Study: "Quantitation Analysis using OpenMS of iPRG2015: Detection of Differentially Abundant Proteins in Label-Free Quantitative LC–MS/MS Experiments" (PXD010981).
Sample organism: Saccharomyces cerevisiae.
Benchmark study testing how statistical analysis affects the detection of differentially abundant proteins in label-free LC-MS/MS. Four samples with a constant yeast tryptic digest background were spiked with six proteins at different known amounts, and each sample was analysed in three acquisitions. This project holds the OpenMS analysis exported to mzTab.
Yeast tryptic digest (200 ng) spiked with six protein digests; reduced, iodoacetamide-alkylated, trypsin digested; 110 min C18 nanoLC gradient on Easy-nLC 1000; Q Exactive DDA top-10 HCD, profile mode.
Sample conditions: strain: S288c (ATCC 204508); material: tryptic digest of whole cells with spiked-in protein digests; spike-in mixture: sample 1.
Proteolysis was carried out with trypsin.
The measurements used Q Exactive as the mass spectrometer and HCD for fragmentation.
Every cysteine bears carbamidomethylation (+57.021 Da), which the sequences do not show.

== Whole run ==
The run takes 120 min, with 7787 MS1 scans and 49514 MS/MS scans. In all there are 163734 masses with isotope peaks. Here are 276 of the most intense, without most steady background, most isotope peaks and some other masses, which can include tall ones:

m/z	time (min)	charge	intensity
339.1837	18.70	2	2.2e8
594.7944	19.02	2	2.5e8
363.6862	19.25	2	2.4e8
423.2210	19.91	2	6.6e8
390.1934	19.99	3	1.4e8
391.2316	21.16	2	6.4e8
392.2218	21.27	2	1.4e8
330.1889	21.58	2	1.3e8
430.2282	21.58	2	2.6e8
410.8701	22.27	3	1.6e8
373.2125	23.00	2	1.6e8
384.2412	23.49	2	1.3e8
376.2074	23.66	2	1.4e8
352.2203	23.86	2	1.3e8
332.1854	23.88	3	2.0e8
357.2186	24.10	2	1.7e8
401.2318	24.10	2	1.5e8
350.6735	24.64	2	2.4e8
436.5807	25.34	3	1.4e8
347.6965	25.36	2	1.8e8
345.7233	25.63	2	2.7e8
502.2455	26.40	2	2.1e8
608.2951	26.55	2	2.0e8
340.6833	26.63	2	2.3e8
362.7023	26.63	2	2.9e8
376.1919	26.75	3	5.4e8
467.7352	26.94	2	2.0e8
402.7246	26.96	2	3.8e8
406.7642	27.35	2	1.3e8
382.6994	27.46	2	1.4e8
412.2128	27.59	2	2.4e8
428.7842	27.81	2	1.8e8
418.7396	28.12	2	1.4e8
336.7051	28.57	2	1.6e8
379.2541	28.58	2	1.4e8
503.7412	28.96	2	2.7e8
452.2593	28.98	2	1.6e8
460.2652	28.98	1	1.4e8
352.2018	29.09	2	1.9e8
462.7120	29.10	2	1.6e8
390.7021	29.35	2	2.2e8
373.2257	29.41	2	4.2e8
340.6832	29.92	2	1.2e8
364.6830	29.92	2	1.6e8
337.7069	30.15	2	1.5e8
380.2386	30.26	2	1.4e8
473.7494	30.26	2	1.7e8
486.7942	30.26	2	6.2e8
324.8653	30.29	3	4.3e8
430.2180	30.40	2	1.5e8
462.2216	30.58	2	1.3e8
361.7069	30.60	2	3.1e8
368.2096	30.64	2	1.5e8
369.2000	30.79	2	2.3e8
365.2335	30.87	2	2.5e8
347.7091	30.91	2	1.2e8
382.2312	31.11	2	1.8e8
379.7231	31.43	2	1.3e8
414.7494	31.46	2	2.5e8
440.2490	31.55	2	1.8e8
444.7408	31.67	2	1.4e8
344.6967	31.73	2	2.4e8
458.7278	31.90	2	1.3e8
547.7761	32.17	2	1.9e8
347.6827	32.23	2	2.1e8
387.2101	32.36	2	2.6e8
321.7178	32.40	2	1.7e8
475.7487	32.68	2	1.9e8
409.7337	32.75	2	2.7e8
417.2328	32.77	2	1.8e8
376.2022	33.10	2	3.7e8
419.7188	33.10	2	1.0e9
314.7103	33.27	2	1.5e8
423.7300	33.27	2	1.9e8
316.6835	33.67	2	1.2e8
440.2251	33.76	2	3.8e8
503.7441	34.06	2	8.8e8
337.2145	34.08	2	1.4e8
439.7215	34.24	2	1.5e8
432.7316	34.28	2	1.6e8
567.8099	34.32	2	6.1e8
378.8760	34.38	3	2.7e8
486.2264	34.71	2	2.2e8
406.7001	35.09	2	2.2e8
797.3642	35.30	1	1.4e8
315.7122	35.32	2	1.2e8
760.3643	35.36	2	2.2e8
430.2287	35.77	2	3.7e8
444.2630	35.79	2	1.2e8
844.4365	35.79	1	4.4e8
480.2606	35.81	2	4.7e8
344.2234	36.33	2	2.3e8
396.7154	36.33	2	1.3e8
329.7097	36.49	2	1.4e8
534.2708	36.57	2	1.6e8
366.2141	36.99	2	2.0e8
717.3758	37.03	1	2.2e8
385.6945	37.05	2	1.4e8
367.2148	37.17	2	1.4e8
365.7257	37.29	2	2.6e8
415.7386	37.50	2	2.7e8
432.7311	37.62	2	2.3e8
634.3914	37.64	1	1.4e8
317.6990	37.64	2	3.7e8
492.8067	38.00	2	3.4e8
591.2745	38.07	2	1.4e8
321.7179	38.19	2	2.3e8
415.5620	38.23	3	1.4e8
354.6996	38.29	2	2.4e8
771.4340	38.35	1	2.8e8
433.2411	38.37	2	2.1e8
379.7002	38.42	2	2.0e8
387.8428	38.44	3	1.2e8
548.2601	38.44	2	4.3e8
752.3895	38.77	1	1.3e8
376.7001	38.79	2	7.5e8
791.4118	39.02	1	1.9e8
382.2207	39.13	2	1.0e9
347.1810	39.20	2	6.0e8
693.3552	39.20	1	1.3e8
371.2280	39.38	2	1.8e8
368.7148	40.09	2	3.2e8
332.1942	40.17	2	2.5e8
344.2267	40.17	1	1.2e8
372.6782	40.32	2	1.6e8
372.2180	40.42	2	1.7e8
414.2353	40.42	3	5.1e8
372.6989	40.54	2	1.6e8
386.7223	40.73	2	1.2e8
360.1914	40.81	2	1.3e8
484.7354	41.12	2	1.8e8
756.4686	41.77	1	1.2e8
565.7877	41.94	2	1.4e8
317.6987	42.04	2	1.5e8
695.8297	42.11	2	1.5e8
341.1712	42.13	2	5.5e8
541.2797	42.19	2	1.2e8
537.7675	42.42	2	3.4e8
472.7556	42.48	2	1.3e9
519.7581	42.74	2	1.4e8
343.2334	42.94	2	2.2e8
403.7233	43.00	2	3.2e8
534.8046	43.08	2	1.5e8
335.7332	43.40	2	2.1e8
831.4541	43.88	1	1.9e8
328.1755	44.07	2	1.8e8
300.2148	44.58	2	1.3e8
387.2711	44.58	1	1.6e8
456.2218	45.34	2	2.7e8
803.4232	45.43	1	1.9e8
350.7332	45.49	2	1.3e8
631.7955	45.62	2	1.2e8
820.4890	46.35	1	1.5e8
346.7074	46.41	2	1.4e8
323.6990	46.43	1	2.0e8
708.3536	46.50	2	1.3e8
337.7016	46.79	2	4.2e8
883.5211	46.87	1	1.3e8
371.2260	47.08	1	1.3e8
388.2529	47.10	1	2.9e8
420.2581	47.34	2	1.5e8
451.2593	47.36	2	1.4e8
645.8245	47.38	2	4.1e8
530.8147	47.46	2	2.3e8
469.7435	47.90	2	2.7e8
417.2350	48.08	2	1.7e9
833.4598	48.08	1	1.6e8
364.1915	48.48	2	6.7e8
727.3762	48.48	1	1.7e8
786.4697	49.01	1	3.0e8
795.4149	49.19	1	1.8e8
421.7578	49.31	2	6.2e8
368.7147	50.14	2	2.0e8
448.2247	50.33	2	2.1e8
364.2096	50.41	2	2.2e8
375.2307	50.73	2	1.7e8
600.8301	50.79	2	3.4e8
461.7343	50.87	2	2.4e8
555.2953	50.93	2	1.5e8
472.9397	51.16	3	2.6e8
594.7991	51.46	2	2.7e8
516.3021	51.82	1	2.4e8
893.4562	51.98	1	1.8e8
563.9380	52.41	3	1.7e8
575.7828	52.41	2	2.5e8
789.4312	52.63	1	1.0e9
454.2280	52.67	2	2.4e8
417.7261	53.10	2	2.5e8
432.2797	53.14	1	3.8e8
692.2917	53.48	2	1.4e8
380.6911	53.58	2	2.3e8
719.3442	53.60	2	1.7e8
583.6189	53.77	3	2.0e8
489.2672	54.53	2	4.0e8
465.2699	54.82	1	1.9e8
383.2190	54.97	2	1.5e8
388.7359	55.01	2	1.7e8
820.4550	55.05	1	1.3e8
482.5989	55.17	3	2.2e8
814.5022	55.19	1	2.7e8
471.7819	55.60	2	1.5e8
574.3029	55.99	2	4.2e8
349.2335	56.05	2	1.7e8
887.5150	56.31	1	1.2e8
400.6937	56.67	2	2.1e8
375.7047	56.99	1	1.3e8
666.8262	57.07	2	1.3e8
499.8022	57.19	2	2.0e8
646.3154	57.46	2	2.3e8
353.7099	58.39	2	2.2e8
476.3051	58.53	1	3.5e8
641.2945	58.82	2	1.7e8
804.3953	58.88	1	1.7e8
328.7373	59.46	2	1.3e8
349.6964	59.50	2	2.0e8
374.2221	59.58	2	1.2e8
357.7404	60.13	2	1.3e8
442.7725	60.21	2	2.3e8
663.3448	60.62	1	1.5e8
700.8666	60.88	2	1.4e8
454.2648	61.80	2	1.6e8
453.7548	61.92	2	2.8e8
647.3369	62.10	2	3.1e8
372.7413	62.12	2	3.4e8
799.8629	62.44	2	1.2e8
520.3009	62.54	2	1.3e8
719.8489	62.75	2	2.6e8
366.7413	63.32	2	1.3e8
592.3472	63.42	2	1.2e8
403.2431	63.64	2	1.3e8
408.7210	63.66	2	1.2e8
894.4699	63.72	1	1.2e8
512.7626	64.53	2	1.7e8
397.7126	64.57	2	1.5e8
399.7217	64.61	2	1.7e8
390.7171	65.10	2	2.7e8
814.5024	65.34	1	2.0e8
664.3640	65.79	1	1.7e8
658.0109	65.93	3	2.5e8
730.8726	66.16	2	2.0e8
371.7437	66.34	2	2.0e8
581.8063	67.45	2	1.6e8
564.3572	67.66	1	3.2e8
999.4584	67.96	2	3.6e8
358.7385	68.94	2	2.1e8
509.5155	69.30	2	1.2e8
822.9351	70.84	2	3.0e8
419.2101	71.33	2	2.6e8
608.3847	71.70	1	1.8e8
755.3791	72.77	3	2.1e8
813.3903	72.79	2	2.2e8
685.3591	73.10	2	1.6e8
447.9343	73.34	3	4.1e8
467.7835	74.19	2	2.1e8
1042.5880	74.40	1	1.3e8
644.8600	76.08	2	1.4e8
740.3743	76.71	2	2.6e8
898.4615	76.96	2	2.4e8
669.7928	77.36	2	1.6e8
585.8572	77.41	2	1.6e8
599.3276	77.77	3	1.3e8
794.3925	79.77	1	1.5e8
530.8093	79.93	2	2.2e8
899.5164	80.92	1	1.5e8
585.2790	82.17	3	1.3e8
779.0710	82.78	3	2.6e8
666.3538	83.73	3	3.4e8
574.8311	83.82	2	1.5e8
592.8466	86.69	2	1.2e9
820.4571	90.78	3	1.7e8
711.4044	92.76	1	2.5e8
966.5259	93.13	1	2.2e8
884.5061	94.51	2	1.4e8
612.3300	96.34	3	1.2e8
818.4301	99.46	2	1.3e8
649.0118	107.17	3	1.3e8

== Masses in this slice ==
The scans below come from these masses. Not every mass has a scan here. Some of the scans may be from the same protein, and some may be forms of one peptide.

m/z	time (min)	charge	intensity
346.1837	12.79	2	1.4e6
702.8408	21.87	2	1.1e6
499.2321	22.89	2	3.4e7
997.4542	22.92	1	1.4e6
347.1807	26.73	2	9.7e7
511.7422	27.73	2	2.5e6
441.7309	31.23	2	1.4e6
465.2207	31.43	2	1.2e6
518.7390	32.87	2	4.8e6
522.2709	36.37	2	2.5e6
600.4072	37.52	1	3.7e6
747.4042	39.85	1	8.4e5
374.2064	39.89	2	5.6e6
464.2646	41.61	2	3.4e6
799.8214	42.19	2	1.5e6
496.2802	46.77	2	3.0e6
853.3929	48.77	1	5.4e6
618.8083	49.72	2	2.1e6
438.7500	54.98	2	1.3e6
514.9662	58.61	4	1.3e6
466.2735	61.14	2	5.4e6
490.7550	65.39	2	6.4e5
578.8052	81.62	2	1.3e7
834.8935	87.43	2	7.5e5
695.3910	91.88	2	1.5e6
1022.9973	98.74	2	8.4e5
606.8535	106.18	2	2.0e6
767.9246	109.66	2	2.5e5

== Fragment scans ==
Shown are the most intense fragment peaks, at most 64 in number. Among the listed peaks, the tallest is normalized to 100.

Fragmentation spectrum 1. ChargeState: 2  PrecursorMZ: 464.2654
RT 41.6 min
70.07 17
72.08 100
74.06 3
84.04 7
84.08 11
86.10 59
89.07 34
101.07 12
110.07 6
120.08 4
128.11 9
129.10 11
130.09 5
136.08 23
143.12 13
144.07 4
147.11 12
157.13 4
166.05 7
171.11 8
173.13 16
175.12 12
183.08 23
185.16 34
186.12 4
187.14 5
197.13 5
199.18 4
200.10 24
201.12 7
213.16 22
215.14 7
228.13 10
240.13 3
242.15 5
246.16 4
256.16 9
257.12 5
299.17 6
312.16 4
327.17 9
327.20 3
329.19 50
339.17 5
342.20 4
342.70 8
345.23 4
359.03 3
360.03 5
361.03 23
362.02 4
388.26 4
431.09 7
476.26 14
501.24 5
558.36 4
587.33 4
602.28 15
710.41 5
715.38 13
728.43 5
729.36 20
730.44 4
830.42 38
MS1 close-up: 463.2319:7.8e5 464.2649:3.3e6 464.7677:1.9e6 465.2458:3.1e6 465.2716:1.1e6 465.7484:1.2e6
What each peak is: 72.08 = immonium V, 86.10 = immonium L/I, 329.19 = y3, 185.16 = a2, 213.16 = b2, 70.07 = immonium P, 602.28 = y6, 715.38 = y7, 175.12 = y1, 215.14 = int IT, 501.24 = y5, 187.14 = int IT-CO, 197.13 = int IT-H2O, 312.16 = y3-NH3, 74.06 = immonium T
Matches:
* VLITGDPGR [0.75]

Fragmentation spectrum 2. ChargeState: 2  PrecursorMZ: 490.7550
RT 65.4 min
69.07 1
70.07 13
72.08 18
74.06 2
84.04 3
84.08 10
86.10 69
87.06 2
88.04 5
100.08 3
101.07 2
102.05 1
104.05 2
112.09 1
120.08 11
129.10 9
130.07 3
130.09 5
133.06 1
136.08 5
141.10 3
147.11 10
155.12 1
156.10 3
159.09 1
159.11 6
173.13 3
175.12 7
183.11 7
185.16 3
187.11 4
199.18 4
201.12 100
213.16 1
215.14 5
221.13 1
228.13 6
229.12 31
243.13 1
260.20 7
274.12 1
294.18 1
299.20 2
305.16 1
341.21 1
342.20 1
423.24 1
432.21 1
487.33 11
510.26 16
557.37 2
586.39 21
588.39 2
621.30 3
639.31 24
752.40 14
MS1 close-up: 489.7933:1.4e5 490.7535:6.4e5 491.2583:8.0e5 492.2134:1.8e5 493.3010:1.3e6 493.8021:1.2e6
What each peak is: 201.12 = a2, 86.10 = immonium L/I, 229.12 = b2, 639.31 = y5, 510.26 = y4, 752.40 = y6, 120.08 = immonium F, 175.12 = y1, 215.14 = int IE-CO, 88.04 = a1, 621.30 = y5-H2O, 84.04 = immonium E-H2O, 74.06 = immonium T, 305.16 = y2-NH3, 243.13 = int IE, 112.09 = immonium R-NH3, 102.05 = immonium E, 423.24 = y3, 342.20 = b3
Matches:
* DLIESTFR [0.99]

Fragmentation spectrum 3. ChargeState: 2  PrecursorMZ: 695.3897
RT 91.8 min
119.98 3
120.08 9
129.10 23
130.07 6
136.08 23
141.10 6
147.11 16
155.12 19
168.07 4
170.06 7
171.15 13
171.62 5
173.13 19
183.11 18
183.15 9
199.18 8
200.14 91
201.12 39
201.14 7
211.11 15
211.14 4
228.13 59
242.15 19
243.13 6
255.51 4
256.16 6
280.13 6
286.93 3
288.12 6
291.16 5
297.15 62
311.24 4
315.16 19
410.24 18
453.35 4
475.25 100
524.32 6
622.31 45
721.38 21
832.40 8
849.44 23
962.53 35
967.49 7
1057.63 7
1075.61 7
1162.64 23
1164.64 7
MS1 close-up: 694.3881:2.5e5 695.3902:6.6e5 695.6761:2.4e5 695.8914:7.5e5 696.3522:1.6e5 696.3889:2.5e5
What each peak is: 475.25 = y5, 200.14 = a2, 297.15 = b3-H2O, 228.13 = b2, 622.31 = y6, 201.12 = int LS, 962.53 = y9, 849.44 = y8, 129.10 = y1-H2O, 1162.64 = y11, 721.38 = y7, 173.13 = int LS-CO, 242.15 = int LQ, 315.16 = b3, 183.11 = int LS-H2O, 410.24 = b4-H2O, 147.11 = y1, 211.11 = b2-NH3, 120.08 = immonium F, 1075.61 = y10, 291.16 = y3
Matches:
* NLSILQVFPSSGK [0.99]

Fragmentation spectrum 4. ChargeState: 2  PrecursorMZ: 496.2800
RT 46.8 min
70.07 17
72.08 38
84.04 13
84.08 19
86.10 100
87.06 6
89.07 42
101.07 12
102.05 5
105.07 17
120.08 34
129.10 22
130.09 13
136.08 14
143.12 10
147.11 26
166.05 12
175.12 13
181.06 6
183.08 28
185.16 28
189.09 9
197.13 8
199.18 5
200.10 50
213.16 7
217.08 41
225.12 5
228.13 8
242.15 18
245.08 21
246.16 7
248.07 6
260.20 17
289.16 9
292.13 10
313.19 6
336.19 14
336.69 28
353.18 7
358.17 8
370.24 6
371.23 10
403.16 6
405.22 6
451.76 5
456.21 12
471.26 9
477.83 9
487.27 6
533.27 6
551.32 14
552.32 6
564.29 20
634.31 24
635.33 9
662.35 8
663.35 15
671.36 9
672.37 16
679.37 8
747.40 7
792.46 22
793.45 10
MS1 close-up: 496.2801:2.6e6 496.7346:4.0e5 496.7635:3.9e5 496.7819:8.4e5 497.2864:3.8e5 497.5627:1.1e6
What each peak is: 86.10 = immonium L/I, 200.10 = b2, 183.08 = b2-NH3, 147.11 = y1, 792.46 = y6, 129.10 = y1-H2O, 84.08 = immonium K-NH3, 260.20 = y2, 136.08 = immonium Y, 551.32 = y4, 84.04 = immonium Q-NH3, 130.09 = y1-NH3, 101.07 = immonium Q, 371.23 = y3-NH3, 679.37 = y5, 662.35 = y5-NH3, 405.22 = int LQY, 533.27 = int QLQY, 313.19 = b3, 370.24 = y3-H2O
Matches:
* AQLQYQLK [0.99]

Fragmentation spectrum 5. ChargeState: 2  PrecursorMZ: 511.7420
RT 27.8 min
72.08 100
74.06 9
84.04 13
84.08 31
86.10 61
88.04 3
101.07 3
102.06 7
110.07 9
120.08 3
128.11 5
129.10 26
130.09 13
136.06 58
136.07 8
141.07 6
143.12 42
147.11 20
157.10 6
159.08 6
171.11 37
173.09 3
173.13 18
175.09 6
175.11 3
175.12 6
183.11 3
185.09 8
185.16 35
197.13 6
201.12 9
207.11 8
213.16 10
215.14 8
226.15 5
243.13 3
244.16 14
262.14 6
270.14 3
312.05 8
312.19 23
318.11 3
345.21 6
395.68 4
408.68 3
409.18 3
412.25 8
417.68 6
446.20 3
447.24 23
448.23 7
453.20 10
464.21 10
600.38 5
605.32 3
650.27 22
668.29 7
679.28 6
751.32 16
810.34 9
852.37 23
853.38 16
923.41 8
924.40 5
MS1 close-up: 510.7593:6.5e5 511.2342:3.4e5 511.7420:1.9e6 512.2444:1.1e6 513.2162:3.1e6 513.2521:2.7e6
What each peak is: 72.08 = immonium V, 86.10 = immonium L/I, 185.16 = a2, 84.08 = immonium K-NH3, 129.10 = y1-H2O, 147.11 = y1, 84.04 = immonium E-H2O, 130.09 = y1-NH3, 213.16 = b2, 810.34 = y8, 102.06 = immonium E, 679.28 = y7, 88.04 = immonium D, 446.20 = y9-H2O²⁺
Matches:
* LVMSGSEDGK [0.85]

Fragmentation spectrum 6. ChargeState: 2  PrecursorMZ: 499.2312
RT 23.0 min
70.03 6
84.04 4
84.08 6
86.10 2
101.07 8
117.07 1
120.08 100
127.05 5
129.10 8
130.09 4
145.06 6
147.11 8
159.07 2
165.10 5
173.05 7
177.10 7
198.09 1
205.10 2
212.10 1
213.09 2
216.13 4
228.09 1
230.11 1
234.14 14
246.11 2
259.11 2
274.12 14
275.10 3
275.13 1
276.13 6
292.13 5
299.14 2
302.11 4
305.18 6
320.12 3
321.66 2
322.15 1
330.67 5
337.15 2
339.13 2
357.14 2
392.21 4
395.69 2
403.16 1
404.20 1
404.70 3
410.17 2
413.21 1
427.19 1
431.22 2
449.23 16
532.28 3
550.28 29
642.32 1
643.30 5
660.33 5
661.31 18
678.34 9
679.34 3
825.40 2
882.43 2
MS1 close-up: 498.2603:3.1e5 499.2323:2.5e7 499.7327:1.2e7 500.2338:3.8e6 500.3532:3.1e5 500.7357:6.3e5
What each peak is: 120.08 = immonium F, 550.28 = y6, 661.31 = y7-NH3, 449.23 = y5, 234.14 = y2, 678.34 = y7, 129.10 = y1-H2O, 101.07 = immonium Q, 147.11 = y1, 177.10 = int GF-CO, 173.05 = b2, 276.13 = int FQ, 145.06 = a2, 84.08 = immonium K-NH3, 305.18 = y3, 292.13 = a3, 660.33 = y7-H2O, 330.67 = y7-H2O²⁺, 392.21 = y4, 302.11 = b3-H2O, 216.13 = y2-H2O, 84.04 = immonium Q-NH3, 130.09 = y1-NH3, 320.12 = b3, 404.70 = y8-NH3²⁺, 532.28 = y6-H2O, 882.43 = y9, 825.40 = y8, 205.10 = int GF, 246.11 = int TGS, 431.22 = y5-H2O, 159.07 = int TG, 228.09 = int TGS-H2O, 404.20 = y8-H2O²⁺, 230.11 = int QT, 212.10 = int QT-H2O, 413.21 = y8²⁺
Matches:
* N[Deamidated]GFQTGSASK [0.99]

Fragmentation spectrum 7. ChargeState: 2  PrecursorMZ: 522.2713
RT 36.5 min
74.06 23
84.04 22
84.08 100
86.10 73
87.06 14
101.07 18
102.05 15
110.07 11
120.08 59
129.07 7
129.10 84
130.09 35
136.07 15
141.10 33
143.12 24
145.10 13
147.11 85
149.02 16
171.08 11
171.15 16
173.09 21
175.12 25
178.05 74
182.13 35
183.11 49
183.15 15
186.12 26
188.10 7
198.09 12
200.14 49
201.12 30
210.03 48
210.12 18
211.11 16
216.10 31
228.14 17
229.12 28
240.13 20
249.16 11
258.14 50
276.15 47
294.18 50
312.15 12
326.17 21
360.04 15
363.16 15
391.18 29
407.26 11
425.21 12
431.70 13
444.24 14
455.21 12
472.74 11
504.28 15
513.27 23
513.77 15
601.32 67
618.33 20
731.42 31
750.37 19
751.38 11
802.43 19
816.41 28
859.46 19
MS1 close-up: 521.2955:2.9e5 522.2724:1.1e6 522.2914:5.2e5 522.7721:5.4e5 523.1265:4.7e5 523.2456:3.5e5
What each peak is: 84.08 = immonium K-NH3, 147.11 = y1, 129.10 = y1-H2O, 86.10 = immonium L/I, 601.32 = y5, 258.14 = y2-H2O, 200.14 = a2, 276.15 = y2, 130.09 = y1-NH3, 391.18 = y3, 816.41 = y7, 74.06 = immonium T, 513.27 = precursor-H2O²⁺, 84.04 = immonium E-H2O, 326.17 = int PID, 750.37 = b7-H2O, 210.12 = b2-H2O, 101.07 = a1, 228.14 = b2, 211.11 = b2-NH3, 102.05 = immonium E, 513.77 = precursor-NH3²⁺, 87.06 = immonium N, 425.21 = b4-H2O, 312.15 = b3-NH3
Matches:
* QVTNPIDEK [0.99]

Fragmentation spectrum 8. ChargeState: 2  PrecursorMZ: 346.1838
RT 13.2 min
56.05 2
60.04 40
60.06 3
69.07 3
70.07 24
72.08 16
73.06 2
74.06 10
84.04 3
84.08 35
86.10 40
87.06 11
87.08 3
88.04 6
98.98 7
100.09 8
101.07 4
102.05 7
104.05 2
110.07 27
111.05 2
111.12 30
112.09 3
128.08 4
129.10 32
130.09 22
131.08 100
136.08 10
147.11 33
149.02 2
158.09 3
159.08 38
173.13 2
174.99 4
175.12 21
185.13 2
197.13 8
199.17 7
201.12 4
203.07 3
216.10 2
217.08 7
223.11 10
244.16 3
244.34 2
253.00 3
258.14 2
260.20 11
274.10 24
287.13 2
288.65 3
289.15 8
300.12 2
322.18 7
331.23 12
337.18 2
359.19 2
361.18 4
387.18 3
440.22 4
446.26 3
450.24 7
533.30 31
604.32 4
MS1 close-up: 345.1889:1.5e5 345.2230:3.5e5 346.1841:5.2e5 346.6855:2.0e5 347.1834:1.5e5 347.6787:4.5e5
What each peak is: 131.08 = a2, 86.10 = immonium L/I, 60.04 = a1, 159.08 = b2, 84.08 = immonium K-NH3, 147.11 = y1, 129.10 = y1-H2O, 533.30 = y5, 274.10 = int ASD, 130.09 = y1-NH3, 331.23 = y3, 260.20 = y2, 88.04 = immonium D, 203.07 = int SD, 446.26 = y4, 387.18 = int SDAL, 258.14 = y5-H2O²⁺, 337.18 = precursor-H2O²⁺, 185.13 = int AL
Matches:
* SASDALK [0.99]

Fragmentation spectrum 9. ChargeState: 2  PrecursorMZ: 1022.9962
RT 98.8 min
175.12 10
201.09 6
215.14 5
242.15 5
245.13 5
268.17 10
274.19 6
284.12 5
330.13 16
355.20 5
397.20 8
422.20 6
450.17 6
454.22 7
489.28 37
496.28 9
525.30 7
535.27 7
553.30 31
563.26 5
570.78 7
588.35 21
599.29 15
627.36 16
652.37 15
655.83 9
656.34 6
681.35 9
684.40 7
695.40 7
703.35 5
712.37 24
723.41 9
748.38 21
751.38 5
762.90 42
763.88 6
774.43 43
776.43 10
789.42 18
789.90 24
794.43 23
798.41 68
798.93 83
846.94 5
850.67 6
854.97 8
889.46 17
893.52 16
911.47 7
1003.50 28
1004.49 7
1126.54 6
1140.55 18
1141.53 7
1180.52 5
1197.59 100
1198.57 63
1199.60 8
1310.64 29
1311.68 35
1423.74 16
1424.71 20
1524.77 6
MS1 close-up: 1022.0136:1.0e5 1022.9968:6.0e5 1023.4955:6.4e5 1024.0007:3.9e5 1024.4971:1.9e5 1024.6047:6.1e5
What each peak is: no ion series assigned
Matches: unassigned

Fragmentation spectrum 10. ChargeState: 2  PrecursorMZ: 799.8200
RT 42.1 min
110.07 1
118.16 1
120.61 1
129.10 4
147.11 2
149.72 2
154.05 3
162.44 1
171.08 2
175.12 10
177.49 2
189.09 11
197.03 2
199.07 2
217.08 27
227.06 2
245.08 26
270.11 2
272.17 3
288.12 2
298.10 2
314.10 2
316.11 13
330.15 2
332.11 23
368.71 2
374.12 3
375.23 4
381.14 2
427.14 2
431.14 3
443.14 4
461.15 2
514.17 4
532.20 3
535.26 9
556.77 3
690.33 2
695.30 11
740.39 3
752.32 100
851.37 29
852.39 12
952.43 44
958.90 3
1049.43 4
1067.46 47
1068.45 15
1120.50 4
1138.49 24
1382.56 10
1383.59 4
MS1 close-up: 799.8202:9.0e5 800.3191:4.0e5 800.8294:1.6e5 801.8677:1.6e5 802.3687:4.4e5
What each peak is: 752.32 = y6, 1067.46 = y9, 952.43 = y8, 851.37 = y7, 217.08 = b2, 245.08 = int ED, 1138.49 = y10, 332.11 = b3, 189.09 = a2, 695.30 = y5, 1382.56 = y12, 175.12 = y1, 535.26 = y4, 443.14 = b4-H2O, 514.17 = b5-H2O, 375.23 = y3, 1120.50 = y10-H2O, 431.14 = int DEAD, 374.12 = int EDE, 532.20 = b5, 314.10 = b3-H2O, 461.15 = b4, 227.06 = int ED-H2O, 288.12 = int ADT, 270.11 = int ADT-H2O, 199.07 = b2-H2O
Matches:
* SEDEADTVGCCSLR [0.99]

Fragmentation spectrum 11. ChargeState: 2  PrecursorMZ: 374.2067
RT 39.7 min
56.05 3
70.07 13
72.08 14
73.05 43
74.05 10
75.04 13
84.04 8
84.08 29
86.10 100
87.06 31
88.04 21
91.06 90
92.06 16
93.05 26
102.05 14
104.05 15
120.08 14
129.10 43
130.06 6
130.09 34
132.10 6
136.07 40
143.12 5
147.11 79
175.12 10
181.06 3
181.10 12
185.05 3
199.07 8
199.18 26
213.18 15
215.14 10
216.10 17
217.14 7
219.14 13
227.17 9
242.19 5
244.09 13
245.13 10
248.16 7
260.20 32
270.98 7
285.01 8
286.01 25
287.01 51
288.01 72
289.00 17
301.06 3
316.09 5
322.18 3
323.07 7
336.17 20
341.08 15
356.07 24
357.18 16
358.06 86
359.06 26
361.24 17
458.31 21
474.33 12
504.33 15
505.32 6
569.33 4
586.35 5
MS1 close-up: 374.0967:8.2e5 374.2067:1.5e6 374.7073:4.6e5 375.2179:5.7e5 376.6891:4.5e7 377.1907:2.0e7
What each peak is: 86.10 = immonium L/I, 147.11 = y1, 129.10 = y1-H2O, 130.09 = y1-NH3, 260.20 = y2, 84.08 = immonium K-NH3, 357.18 = b4, 104.05 = immonium M, 102.05 = immonium E, 72.08 = immonium V, 84.04 = immonium E-H2O, 242.19 = y2-H2O, 143.12 = a2
Matches:
* VAEGMIK [0.85]

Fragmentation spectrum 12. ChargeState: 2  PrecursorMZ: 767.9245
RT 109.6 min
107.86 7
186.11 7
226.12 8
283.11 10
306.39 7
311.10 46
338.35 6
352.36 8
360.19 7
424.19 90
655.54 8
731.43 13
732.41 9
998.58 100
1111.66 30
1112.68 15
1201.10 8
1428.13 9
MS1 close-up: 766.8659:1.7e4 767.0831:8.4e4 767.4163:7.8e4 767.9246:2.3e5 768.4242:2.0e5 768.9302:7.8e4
What each peak is: 998.58 = y9, 424.19 = b3, 311.10 = b2, 1111.66 = y10, 731.43 = y6, 283.11 = a2, 226.12 = int PQ, 360.19 = b3-CH4SO
Matches:
* M[Oxidation]YILPGIPQLFAR [0.90]

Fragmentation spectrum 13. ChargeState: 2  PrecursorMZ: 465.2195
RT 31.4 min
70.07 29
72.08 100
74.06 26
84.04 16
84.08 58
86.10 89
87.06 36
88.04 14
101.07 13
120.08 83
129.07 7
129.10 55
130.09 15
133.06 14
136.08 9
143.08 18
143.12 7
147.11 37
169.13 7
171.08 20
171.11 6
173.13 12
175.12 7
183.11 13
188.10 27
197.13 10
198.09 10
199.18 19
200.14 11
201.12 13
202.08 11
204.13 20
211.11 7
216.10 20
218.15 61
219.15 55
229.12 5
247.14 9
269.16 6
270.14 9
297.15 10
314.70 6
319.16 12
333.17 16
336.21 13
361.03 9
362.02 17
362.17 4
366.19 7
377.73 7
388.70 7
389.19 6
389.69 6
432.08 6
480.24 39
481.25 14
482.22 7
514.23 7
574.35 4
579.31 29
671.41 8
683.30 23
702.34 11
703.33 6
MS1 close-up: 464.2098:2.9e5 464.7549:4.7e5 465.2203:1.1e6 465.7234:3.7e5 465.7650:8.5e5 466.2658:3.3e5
What each peak is: 72.08 = immonium V, 120.08 = immonium F, 84.08 = immonium K-NH3, 219.15 = a2, 129.10 = y1-H2O, 147.11 = y1, 87.06 = immonium N, 683.30 = y6, 204.13 = y2, 130.09 = y1-NH3, 88.04 = immonium D, 319.16 = y3, 136.08 = immonium Y, 247.14 = b2, 482.22 = y4
Matches:
* VFSNYDGK [0.98]

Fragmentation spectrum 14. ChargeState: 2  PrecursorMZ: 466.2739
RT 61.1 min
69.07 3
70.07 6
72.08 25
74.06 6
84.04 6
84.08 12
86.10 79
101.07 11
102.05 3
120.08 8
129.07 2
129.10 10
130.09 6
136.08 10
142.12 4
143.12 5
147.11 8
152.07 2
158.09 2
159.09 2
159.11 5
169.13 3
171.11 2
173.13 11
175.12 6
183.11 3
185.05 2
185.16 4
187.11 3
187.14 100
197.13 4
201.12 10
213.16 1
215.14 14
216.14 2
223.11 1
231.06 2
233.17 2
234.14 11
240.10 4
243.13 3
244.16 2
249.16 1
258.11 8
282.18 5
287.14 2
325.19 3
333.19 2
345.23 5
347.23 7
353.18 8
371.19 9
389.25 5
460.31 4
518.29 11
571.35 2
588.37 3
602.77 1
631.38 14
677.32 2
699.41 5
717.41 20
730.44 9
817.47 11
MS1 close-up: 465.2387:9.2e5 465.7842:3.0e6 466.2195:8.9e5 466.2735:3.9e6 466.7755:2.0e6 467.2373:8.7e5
What each peak is: 187.14 = a2, 86.10 = immonium L/I, 717.41 = y6, 215.14 = b2, 84.08 = immonium K-NH3, 173.13 = int LS-CO, 101.07 = immonium Q, 234.14 = y2, 129.10 = y1-H2O, 201.12 = int LS, 371.19 = int IEQ, 147.11 = y1, 353.18 = int IEQ-H2O, 258.11 = int EQ, 347.23 = y3, 74.06 = a1, 84.04 = immonium E-H2O, 130.09 = y1-NH3, 699.41 = y6-H2O, 460.31 = y4, 197.13 = b2-H2O, 240.10 = int EQ-H2O, 102.05 = immonium E, 588.37 = y5, 183.11 = int LS-H2O, 243.13 = int IE, 216.14 = y2-H2O, 571.35 = y5-NH3
Matches:
* TIEQLLSK [0.99]

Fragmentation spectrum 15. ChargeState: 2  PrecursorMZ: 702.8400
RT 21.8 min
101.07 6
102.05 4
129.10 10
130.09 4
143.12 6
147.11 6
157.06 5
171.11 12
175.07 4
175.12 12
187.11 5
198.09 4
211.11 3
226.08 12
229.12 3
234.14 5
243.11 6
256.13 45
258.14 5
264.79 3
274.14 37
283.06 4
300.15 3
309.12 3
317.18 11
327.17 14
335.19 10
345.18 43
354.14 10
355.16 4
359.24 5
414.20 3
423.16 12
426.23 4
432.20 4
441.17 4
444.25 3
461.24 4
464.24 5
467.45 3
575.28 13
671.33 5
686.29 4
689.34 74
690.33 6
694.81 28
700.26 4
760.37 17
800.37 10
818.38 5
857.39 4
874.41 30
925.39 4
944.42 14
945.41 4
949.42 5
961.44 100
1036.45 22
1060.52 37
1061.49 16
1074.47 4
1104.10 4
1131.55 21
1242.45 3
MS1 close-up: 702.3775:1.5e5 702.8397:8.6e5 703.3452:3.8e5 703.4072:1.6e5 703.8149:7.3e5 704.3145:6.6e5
What each peak is: 961.44 = y9, 689.34 = y6, 256.13 = b3-H2O, 345.18 = b4, 1060.52 = y10, 274.14 = b3, 874.41 = y8, 1131.55 = y11, 760.37 = y7, 944.42 = y9-NH3, 327.17 = b4-H2O, 175.12 = y1, 171.11 = int VA, 143.12 = int VA-CO, 101.07 = immonium Q, 187.11 = int SV, 258.14 = int SVA, 157.06 = b2-H2O, 671.33 = y6-H2O, 175.07 = b2, 426.23 = b5-H2O, 857.39 = y8-NH3, 444.25 = b5
Matches:
* SSVAVSNANNSQAR [0.99]

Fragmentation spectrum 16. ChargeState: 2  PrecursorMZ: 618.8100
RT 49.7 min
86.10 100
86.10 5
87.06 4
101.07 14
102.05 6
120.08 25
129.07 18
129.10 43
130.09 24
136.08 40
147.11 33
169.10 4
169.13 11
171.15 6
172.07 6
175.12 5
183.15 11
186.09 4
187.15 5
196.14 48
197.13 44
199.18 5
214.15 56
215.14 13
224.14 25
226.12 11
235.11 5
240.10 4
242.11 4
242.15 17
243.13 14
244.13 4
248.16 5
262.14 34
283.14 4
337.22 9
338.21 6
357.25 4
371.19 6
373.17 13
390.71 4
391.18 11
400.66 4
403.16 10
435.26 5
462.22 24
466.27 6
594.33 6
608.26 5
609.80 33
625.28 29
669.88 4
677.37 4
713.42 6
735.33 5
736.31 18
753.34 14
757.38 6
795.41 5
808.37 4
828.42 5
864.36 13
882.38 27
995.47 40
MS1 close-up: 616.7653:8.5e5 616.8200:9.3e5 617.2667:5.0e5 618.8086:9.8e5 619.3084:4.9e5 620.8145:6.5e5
What each peak is: 86.10 = immonium L/I, 214.15 = a2, 129.10 = y1-H2O, 136.08 = immonium Y, 995.47 = y8, 262.14 = y2, 609.80 = precursor-H2O²⁺, 147.11 = y1, 625.28 = y5, 882.38 = y7, 224.14 = b2-H2O, 462.22 = y4, 130.09 = y1-NH3, 736.31 = y6-NH3, 242.15 = b2, 243.13 = int LE, 101.07 = a1, 753.34 = y6, 864.36 = y7-H2O, 373.17 = y3-H2O, 215.14 = int LE-CO, 391.18 = y3, 337.22 = b3-H2O, 338.21 = b3-NH3, 466.27 = b4-H2O, 102.05 = immonium E, 594.33 = b5-H2O, 757.38 = b6-H2O, 371.19 = int LEQ, 735.33 = y6-H2O, 608.26 = y5-NH3, 235.11 = int YA, 828.42 = b7-H2O, 244.13 = y2-H2O
Matches:
* QILEQYAEDK [0.99]

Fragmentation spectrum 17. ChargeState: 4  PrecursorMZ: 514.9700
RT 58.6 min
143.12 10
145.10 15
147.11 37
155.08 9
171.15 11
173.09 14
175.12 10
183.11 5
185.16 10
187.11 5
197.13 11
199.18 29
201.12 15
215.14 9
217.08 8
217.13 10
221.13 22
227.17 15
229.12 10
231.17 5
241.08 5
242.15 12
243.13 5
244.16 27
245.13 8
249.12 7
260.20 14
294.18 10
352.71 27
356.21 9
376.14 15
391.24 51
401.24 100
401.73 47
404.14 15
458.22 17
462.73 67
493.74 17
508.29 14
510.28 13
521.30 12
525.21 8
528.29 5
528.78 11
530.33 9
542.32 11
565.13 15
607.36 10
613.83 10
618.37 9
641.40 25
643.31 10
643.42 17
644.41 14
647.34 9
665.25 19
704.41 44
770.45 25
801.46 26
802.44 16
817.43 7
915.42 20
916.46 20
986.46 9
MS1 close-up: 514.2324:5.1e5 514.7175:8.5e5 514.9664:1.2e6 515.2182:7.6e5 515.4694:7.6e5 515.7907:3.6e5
What each peak is: no ion series assigned
Matches: unassigned

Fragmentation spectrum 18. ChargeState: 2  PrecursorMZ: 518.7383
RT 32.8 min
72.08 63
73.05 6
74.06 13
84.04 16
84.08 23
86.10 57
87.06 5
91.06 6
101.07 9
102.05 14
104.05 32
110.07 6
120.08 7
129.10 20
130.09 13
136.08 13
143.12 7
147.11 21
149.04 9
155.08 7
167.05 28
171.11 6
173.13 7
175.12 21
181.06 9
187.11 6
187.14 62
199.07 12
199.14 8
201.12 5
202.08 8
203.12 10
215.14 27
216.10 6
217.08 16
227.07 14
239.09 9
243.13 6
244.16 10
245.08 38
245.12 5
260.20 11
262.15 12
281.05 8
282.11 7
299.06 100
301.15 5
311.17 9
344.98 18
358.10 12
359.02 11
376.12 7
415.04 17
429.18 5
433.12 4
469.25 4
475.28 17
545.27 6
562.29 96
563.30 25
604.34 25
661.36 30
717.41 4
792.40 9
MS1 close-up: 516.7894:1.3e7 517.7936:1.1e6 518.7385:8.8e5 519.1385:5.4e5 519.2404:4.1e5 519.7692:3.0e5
What each peak is: 562.29 = y5, 72.08 = immonium V, 245.08 = b2, 104.05 = immonium M, 661.36 = y6, 175.12 = y1, 217.08 = a2, 84.04 = immonium E-H2O, 102.05 = a1, 227.07 = b2-H2O, 262.15 = y2, 358.10 = b3-H2O, 792.40 = y7, 376.12 = b3, 545.27 = y5-NH3, 245.12 = y2-NH3, 87.06 = immonium N, 301.15 = int VSN
Matches:
* EDMVSNVSR [0.99]

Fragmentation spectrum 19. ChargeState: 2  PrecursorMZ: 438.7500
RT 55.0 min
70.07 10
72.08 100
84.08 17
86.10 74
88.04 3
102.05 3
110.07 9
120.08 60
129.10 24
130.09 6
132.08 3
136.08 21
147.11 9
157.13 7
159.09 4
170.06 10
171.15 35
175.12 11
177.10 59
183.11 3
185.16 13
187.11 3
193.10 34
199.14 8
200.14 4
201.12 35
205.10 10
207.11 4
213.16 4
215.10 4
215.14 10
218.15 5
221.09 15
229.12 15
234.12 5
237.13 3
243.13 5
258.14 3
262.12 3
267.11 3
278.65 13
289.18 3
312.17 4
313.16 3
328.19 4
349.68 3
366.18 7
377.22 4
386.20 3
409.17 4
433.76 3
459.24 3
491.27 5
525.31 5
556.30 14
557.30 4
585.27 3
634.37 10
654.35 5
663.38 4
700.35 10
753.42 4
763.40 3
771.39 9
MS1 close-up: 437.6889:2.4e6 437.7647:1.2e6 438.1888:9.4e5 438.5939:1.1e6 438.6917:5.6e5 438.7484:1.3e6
What each peak is: 86.10 = immonium L/I, 120.08 = immonium F, 556.30 = b5-H2O, 175.12 = y1, 215.14 = a2, 634.37 = y5, 243.13 = b2, 763.40 = y6, 102.05 = immonium E
Matches:
* LEAFLQR [0.45]

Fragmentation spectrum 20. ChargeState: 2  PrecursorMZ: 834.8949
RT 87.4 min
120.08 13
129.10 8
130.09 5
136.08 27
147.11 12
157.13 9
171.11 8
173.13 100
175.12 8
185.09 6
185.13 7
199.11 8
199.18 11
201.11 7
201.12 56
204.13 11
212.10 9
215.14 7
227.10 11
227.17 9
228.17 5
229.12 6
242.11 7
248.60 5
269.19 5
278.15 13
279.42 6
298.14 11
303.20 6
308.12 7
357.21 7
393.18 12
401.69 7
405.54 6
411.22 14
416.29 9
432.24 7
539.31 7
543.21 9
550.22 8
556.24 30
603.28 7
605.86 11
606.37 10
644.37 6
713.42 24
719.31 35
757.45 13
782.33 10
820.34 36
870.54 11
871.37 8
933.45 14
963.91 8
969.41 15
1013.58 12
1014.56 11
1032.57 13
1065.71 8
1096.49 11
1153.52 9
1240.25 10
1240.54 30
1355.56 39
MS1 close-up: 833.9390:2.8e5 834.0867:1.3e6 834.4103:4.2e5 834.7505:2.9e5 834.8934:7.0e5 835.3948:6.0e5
What each peak is: 173.13 = a2, 201.12 = b2, 1355.56 = y11, 820.34 = y6, 719.31 = y5, 556.24 = y4, 1240.54 = y10, 136.08 = immonium Y, 933.45 = y7, 411.22 = b4-H2O, 278.15 = y2, 147.11 = y1, 393.18 = y3, 199.18 = int LI-CO, 1096.49 = y8, 1153.52 = y9, 543.21 = int TYYD, 227.17 = int LI, 129.10 = y1-H2O, 308.12 = int SGY, 215.14 = int LT, 229.12 = int ID, 130.09 = y1-NH3
Matches:
* SLIDSGYLTYYDMK [0.99]

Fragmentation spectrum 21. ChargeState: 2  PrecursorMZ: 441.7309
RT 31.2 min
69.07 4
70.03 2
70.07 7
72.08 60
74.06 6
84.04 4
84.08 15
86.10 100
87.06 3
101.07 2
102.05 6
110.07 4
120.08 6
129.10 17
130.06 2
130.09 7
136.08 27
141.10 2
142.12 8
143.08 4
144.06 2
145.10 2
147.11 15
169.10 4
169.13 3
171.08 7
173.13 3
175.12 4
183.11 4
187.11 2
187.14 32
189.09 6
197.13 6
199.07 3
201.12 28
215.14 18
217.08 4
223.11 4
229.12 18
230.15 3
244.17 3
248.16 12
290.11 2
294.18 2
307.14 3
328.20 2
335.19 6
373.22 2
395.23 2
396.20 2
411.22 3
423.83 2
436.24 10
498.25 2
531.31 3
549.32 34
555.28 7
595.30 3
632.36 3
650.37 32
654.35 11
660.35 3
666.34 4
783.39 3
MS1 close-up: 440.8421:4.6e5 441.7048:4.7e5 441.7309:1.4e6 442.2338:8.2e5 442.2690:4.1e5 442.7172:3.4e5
What each peak is: 72.08 = immonium V, 201.12 = a2, 136.08 = immonium Y, 229.12 = b2, 129.10 = y1-H2O, 147.11 = y1, 84.08 = immonium K-NH3, 248.16 = y2, 654.35 = y6, 130.09 = y1-NH3, 555.28 = y5, 102.05 = immonium E, 74.06 = immonium T, 84.04 = immonium E-H2O, 411.22 = y3, 783.39 = y7, 230.15 = y2-H2O, 498.25 = y4
Matches:
* VEVGSYTK [0.99]

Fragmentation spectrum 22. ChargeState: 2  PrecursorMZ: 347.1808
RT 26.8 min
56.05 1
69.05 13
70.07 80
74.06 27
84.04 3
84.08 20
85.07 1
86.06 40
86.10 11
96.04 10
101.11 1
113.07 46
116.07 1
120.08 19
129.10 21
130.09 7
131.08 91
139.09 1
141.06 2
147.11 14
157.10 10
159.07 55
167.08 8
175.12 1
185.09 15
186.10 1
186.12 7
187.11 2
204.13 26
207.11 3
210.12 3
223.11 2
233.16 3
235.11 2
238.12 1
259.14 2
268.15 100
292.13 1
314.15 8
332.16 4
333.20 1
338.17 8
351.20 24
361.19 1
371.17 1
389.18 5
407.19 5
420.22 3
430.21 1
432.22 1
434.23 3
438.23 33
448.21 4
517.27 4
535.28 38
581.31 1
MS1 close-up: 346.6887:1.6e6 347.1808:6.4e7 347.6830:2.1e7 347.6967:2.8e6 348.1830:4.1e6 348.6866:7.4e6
What each peak is: 268.15 = y5²⁺, 131.08 = a2, 70.07 = immonium P, 159.07 = b2, 535.28 = y5, 438.23 = y4, 74.06 = immonium T, 204.13 = y2, 351.20 = y3, 129.10 = y1-H2O, 84.08 = immonium K-NH3, 120.08 = immonium F, 185.09 = int PS, 147.11 = y1, 157.10 = int PS-CO, 167.08 = int PS-H2O, 338.17 = precursor-H2O²⁺, 314.15 = int PSF-H2O, 186.12 = y2-H2O, 130.09 = y1-NH3, 389.18 = int PSFG, 517.27 = y5-H2O, 332.16 = int PSF, 207.11 = int SF-CO, 420.22 = y4-H2O, 141.06 = b2-H2O, 259.14 = y5-H2O²⁺, 235.11 = int SF, 187.11 = y2-NH3, 238.12 = b3-H2O, 101.11 = immonium K, 292.13 = int SFG
Matches:
* GTPSFGK [0.99]

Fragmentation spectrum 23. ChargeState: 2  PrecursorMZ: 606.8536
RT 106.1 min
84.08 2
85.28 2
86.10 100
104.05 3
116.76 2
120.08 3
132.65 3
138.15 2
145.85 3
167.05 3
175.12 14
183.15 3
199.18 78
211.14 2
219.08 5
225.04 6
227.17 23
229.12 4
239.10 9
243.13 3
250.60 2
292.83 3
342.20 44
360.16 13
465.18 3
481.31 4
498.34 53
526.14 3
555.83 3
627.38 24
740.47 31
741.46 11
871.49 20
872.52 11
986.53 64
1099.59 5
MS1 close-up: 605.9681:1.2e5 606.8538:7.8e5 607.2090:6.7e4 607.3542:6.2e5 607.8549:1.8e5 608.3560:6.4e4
What each peak is: 86.10 = immonium L/I, 199.18 = a2, 986.53 = y8, 498.34 = y4, 342.20 = b3, 740.47 = y6, 627.38 = y5, 227.17 = b2, 871.49 = y7, 175.12 = y1, 360.16 = int LDM, 481.31 = y4-NH3, 229.12 = int LD, 104.05 = immonium M, 243.13 = int LE, 183.15 = int PL-CO, 211.14 = int PL
Matches:
* LLDMLEPLLR [0.99]

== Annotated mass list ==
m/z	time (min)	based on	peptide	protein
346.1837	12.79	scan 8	SASDALK	RPS1A
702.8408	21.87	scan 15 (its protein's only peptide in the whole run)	SSVAVSNANNSQAR	TAF10 (rests on one peptide)
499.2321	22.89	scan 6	N[Deamidated]GFQTGSASK	RPL37A
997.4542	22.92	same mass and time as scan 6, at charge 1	N[Deamidated]GFQTGSASK	RPL37A
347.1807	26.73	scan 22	GTPSFGK	RPL37A (or a close relative)
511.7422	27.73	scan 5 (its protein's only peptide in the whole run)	LVMSGSEDGK	GID7 (rests on one peptide)
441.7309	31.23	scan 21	VEVGSYTK	ECM31
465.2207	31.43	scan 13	VFSNYDGK	PAN3
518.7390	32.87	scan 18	EDMVSNVSR	FAP7
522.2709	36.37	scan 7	QVTNPIDEK	RPA43
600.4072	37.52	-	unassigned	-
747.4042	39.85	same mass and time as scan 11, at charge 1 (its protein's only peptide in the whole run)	VAEGMIK	RRD2 (rests on one peptide)
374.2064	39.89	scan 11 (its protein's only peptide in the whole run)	VAEGMIK	RRD2 (rests on one peptide)
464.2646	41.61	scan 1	VLITGDPGR (uncertain)	PAN3, if the peptide is right
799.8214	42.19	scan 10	SEDEADTVGCCSLR	TOP1
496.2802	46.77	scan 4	AQLQYQLK	MDH2
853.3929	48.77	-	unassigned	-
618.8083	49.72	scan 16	QILEQYAEDK	NGR1
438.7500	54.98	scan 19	LEAFLQR (only a guess)	SWI6, if the peptide is right
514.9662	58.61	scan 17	unassigned	-
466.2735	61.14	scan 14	TIEQLLSK	SNF7
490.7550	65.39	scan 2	DLIESTFR	PAN3
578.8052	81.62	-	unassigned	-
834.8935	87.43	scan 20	SLIDSGYLTYYDMK	AIM6
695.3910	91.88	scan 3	NLSILQVFPSSGK	PAN3
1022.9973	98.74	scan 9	unassigned	-
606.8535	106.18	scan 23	LLDMLEPLLR	FAP7
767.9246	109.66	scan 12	M[Oxidation]YILPGIPQLFAR	YMR178W

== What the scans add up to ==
- Scans 2, 3 and 13: 3 peptides of PAN2-PAN3 deadenylation complex subunit PAN3 (PAN3, P36102). These scans cover residues 270-282, 313-320 and 668-675 of its 679 residues. Scan 1 may belong here too.
- Scans 6 and 22: 2 peptides of Large ribosomal subunit protein eL37A (RPL37A, P49166). These scans cover residues 4-10 and 76-85 of its 88 residues. 1 of the peptides could also come from a close relative.
- Scans 18 and 23: 2 peptides of Adenylate kinase isoenzyme 6 homolog FAP7 (FAP7, Q12055). These scans cover residues 66-75 and 155-163 of its 197 residues.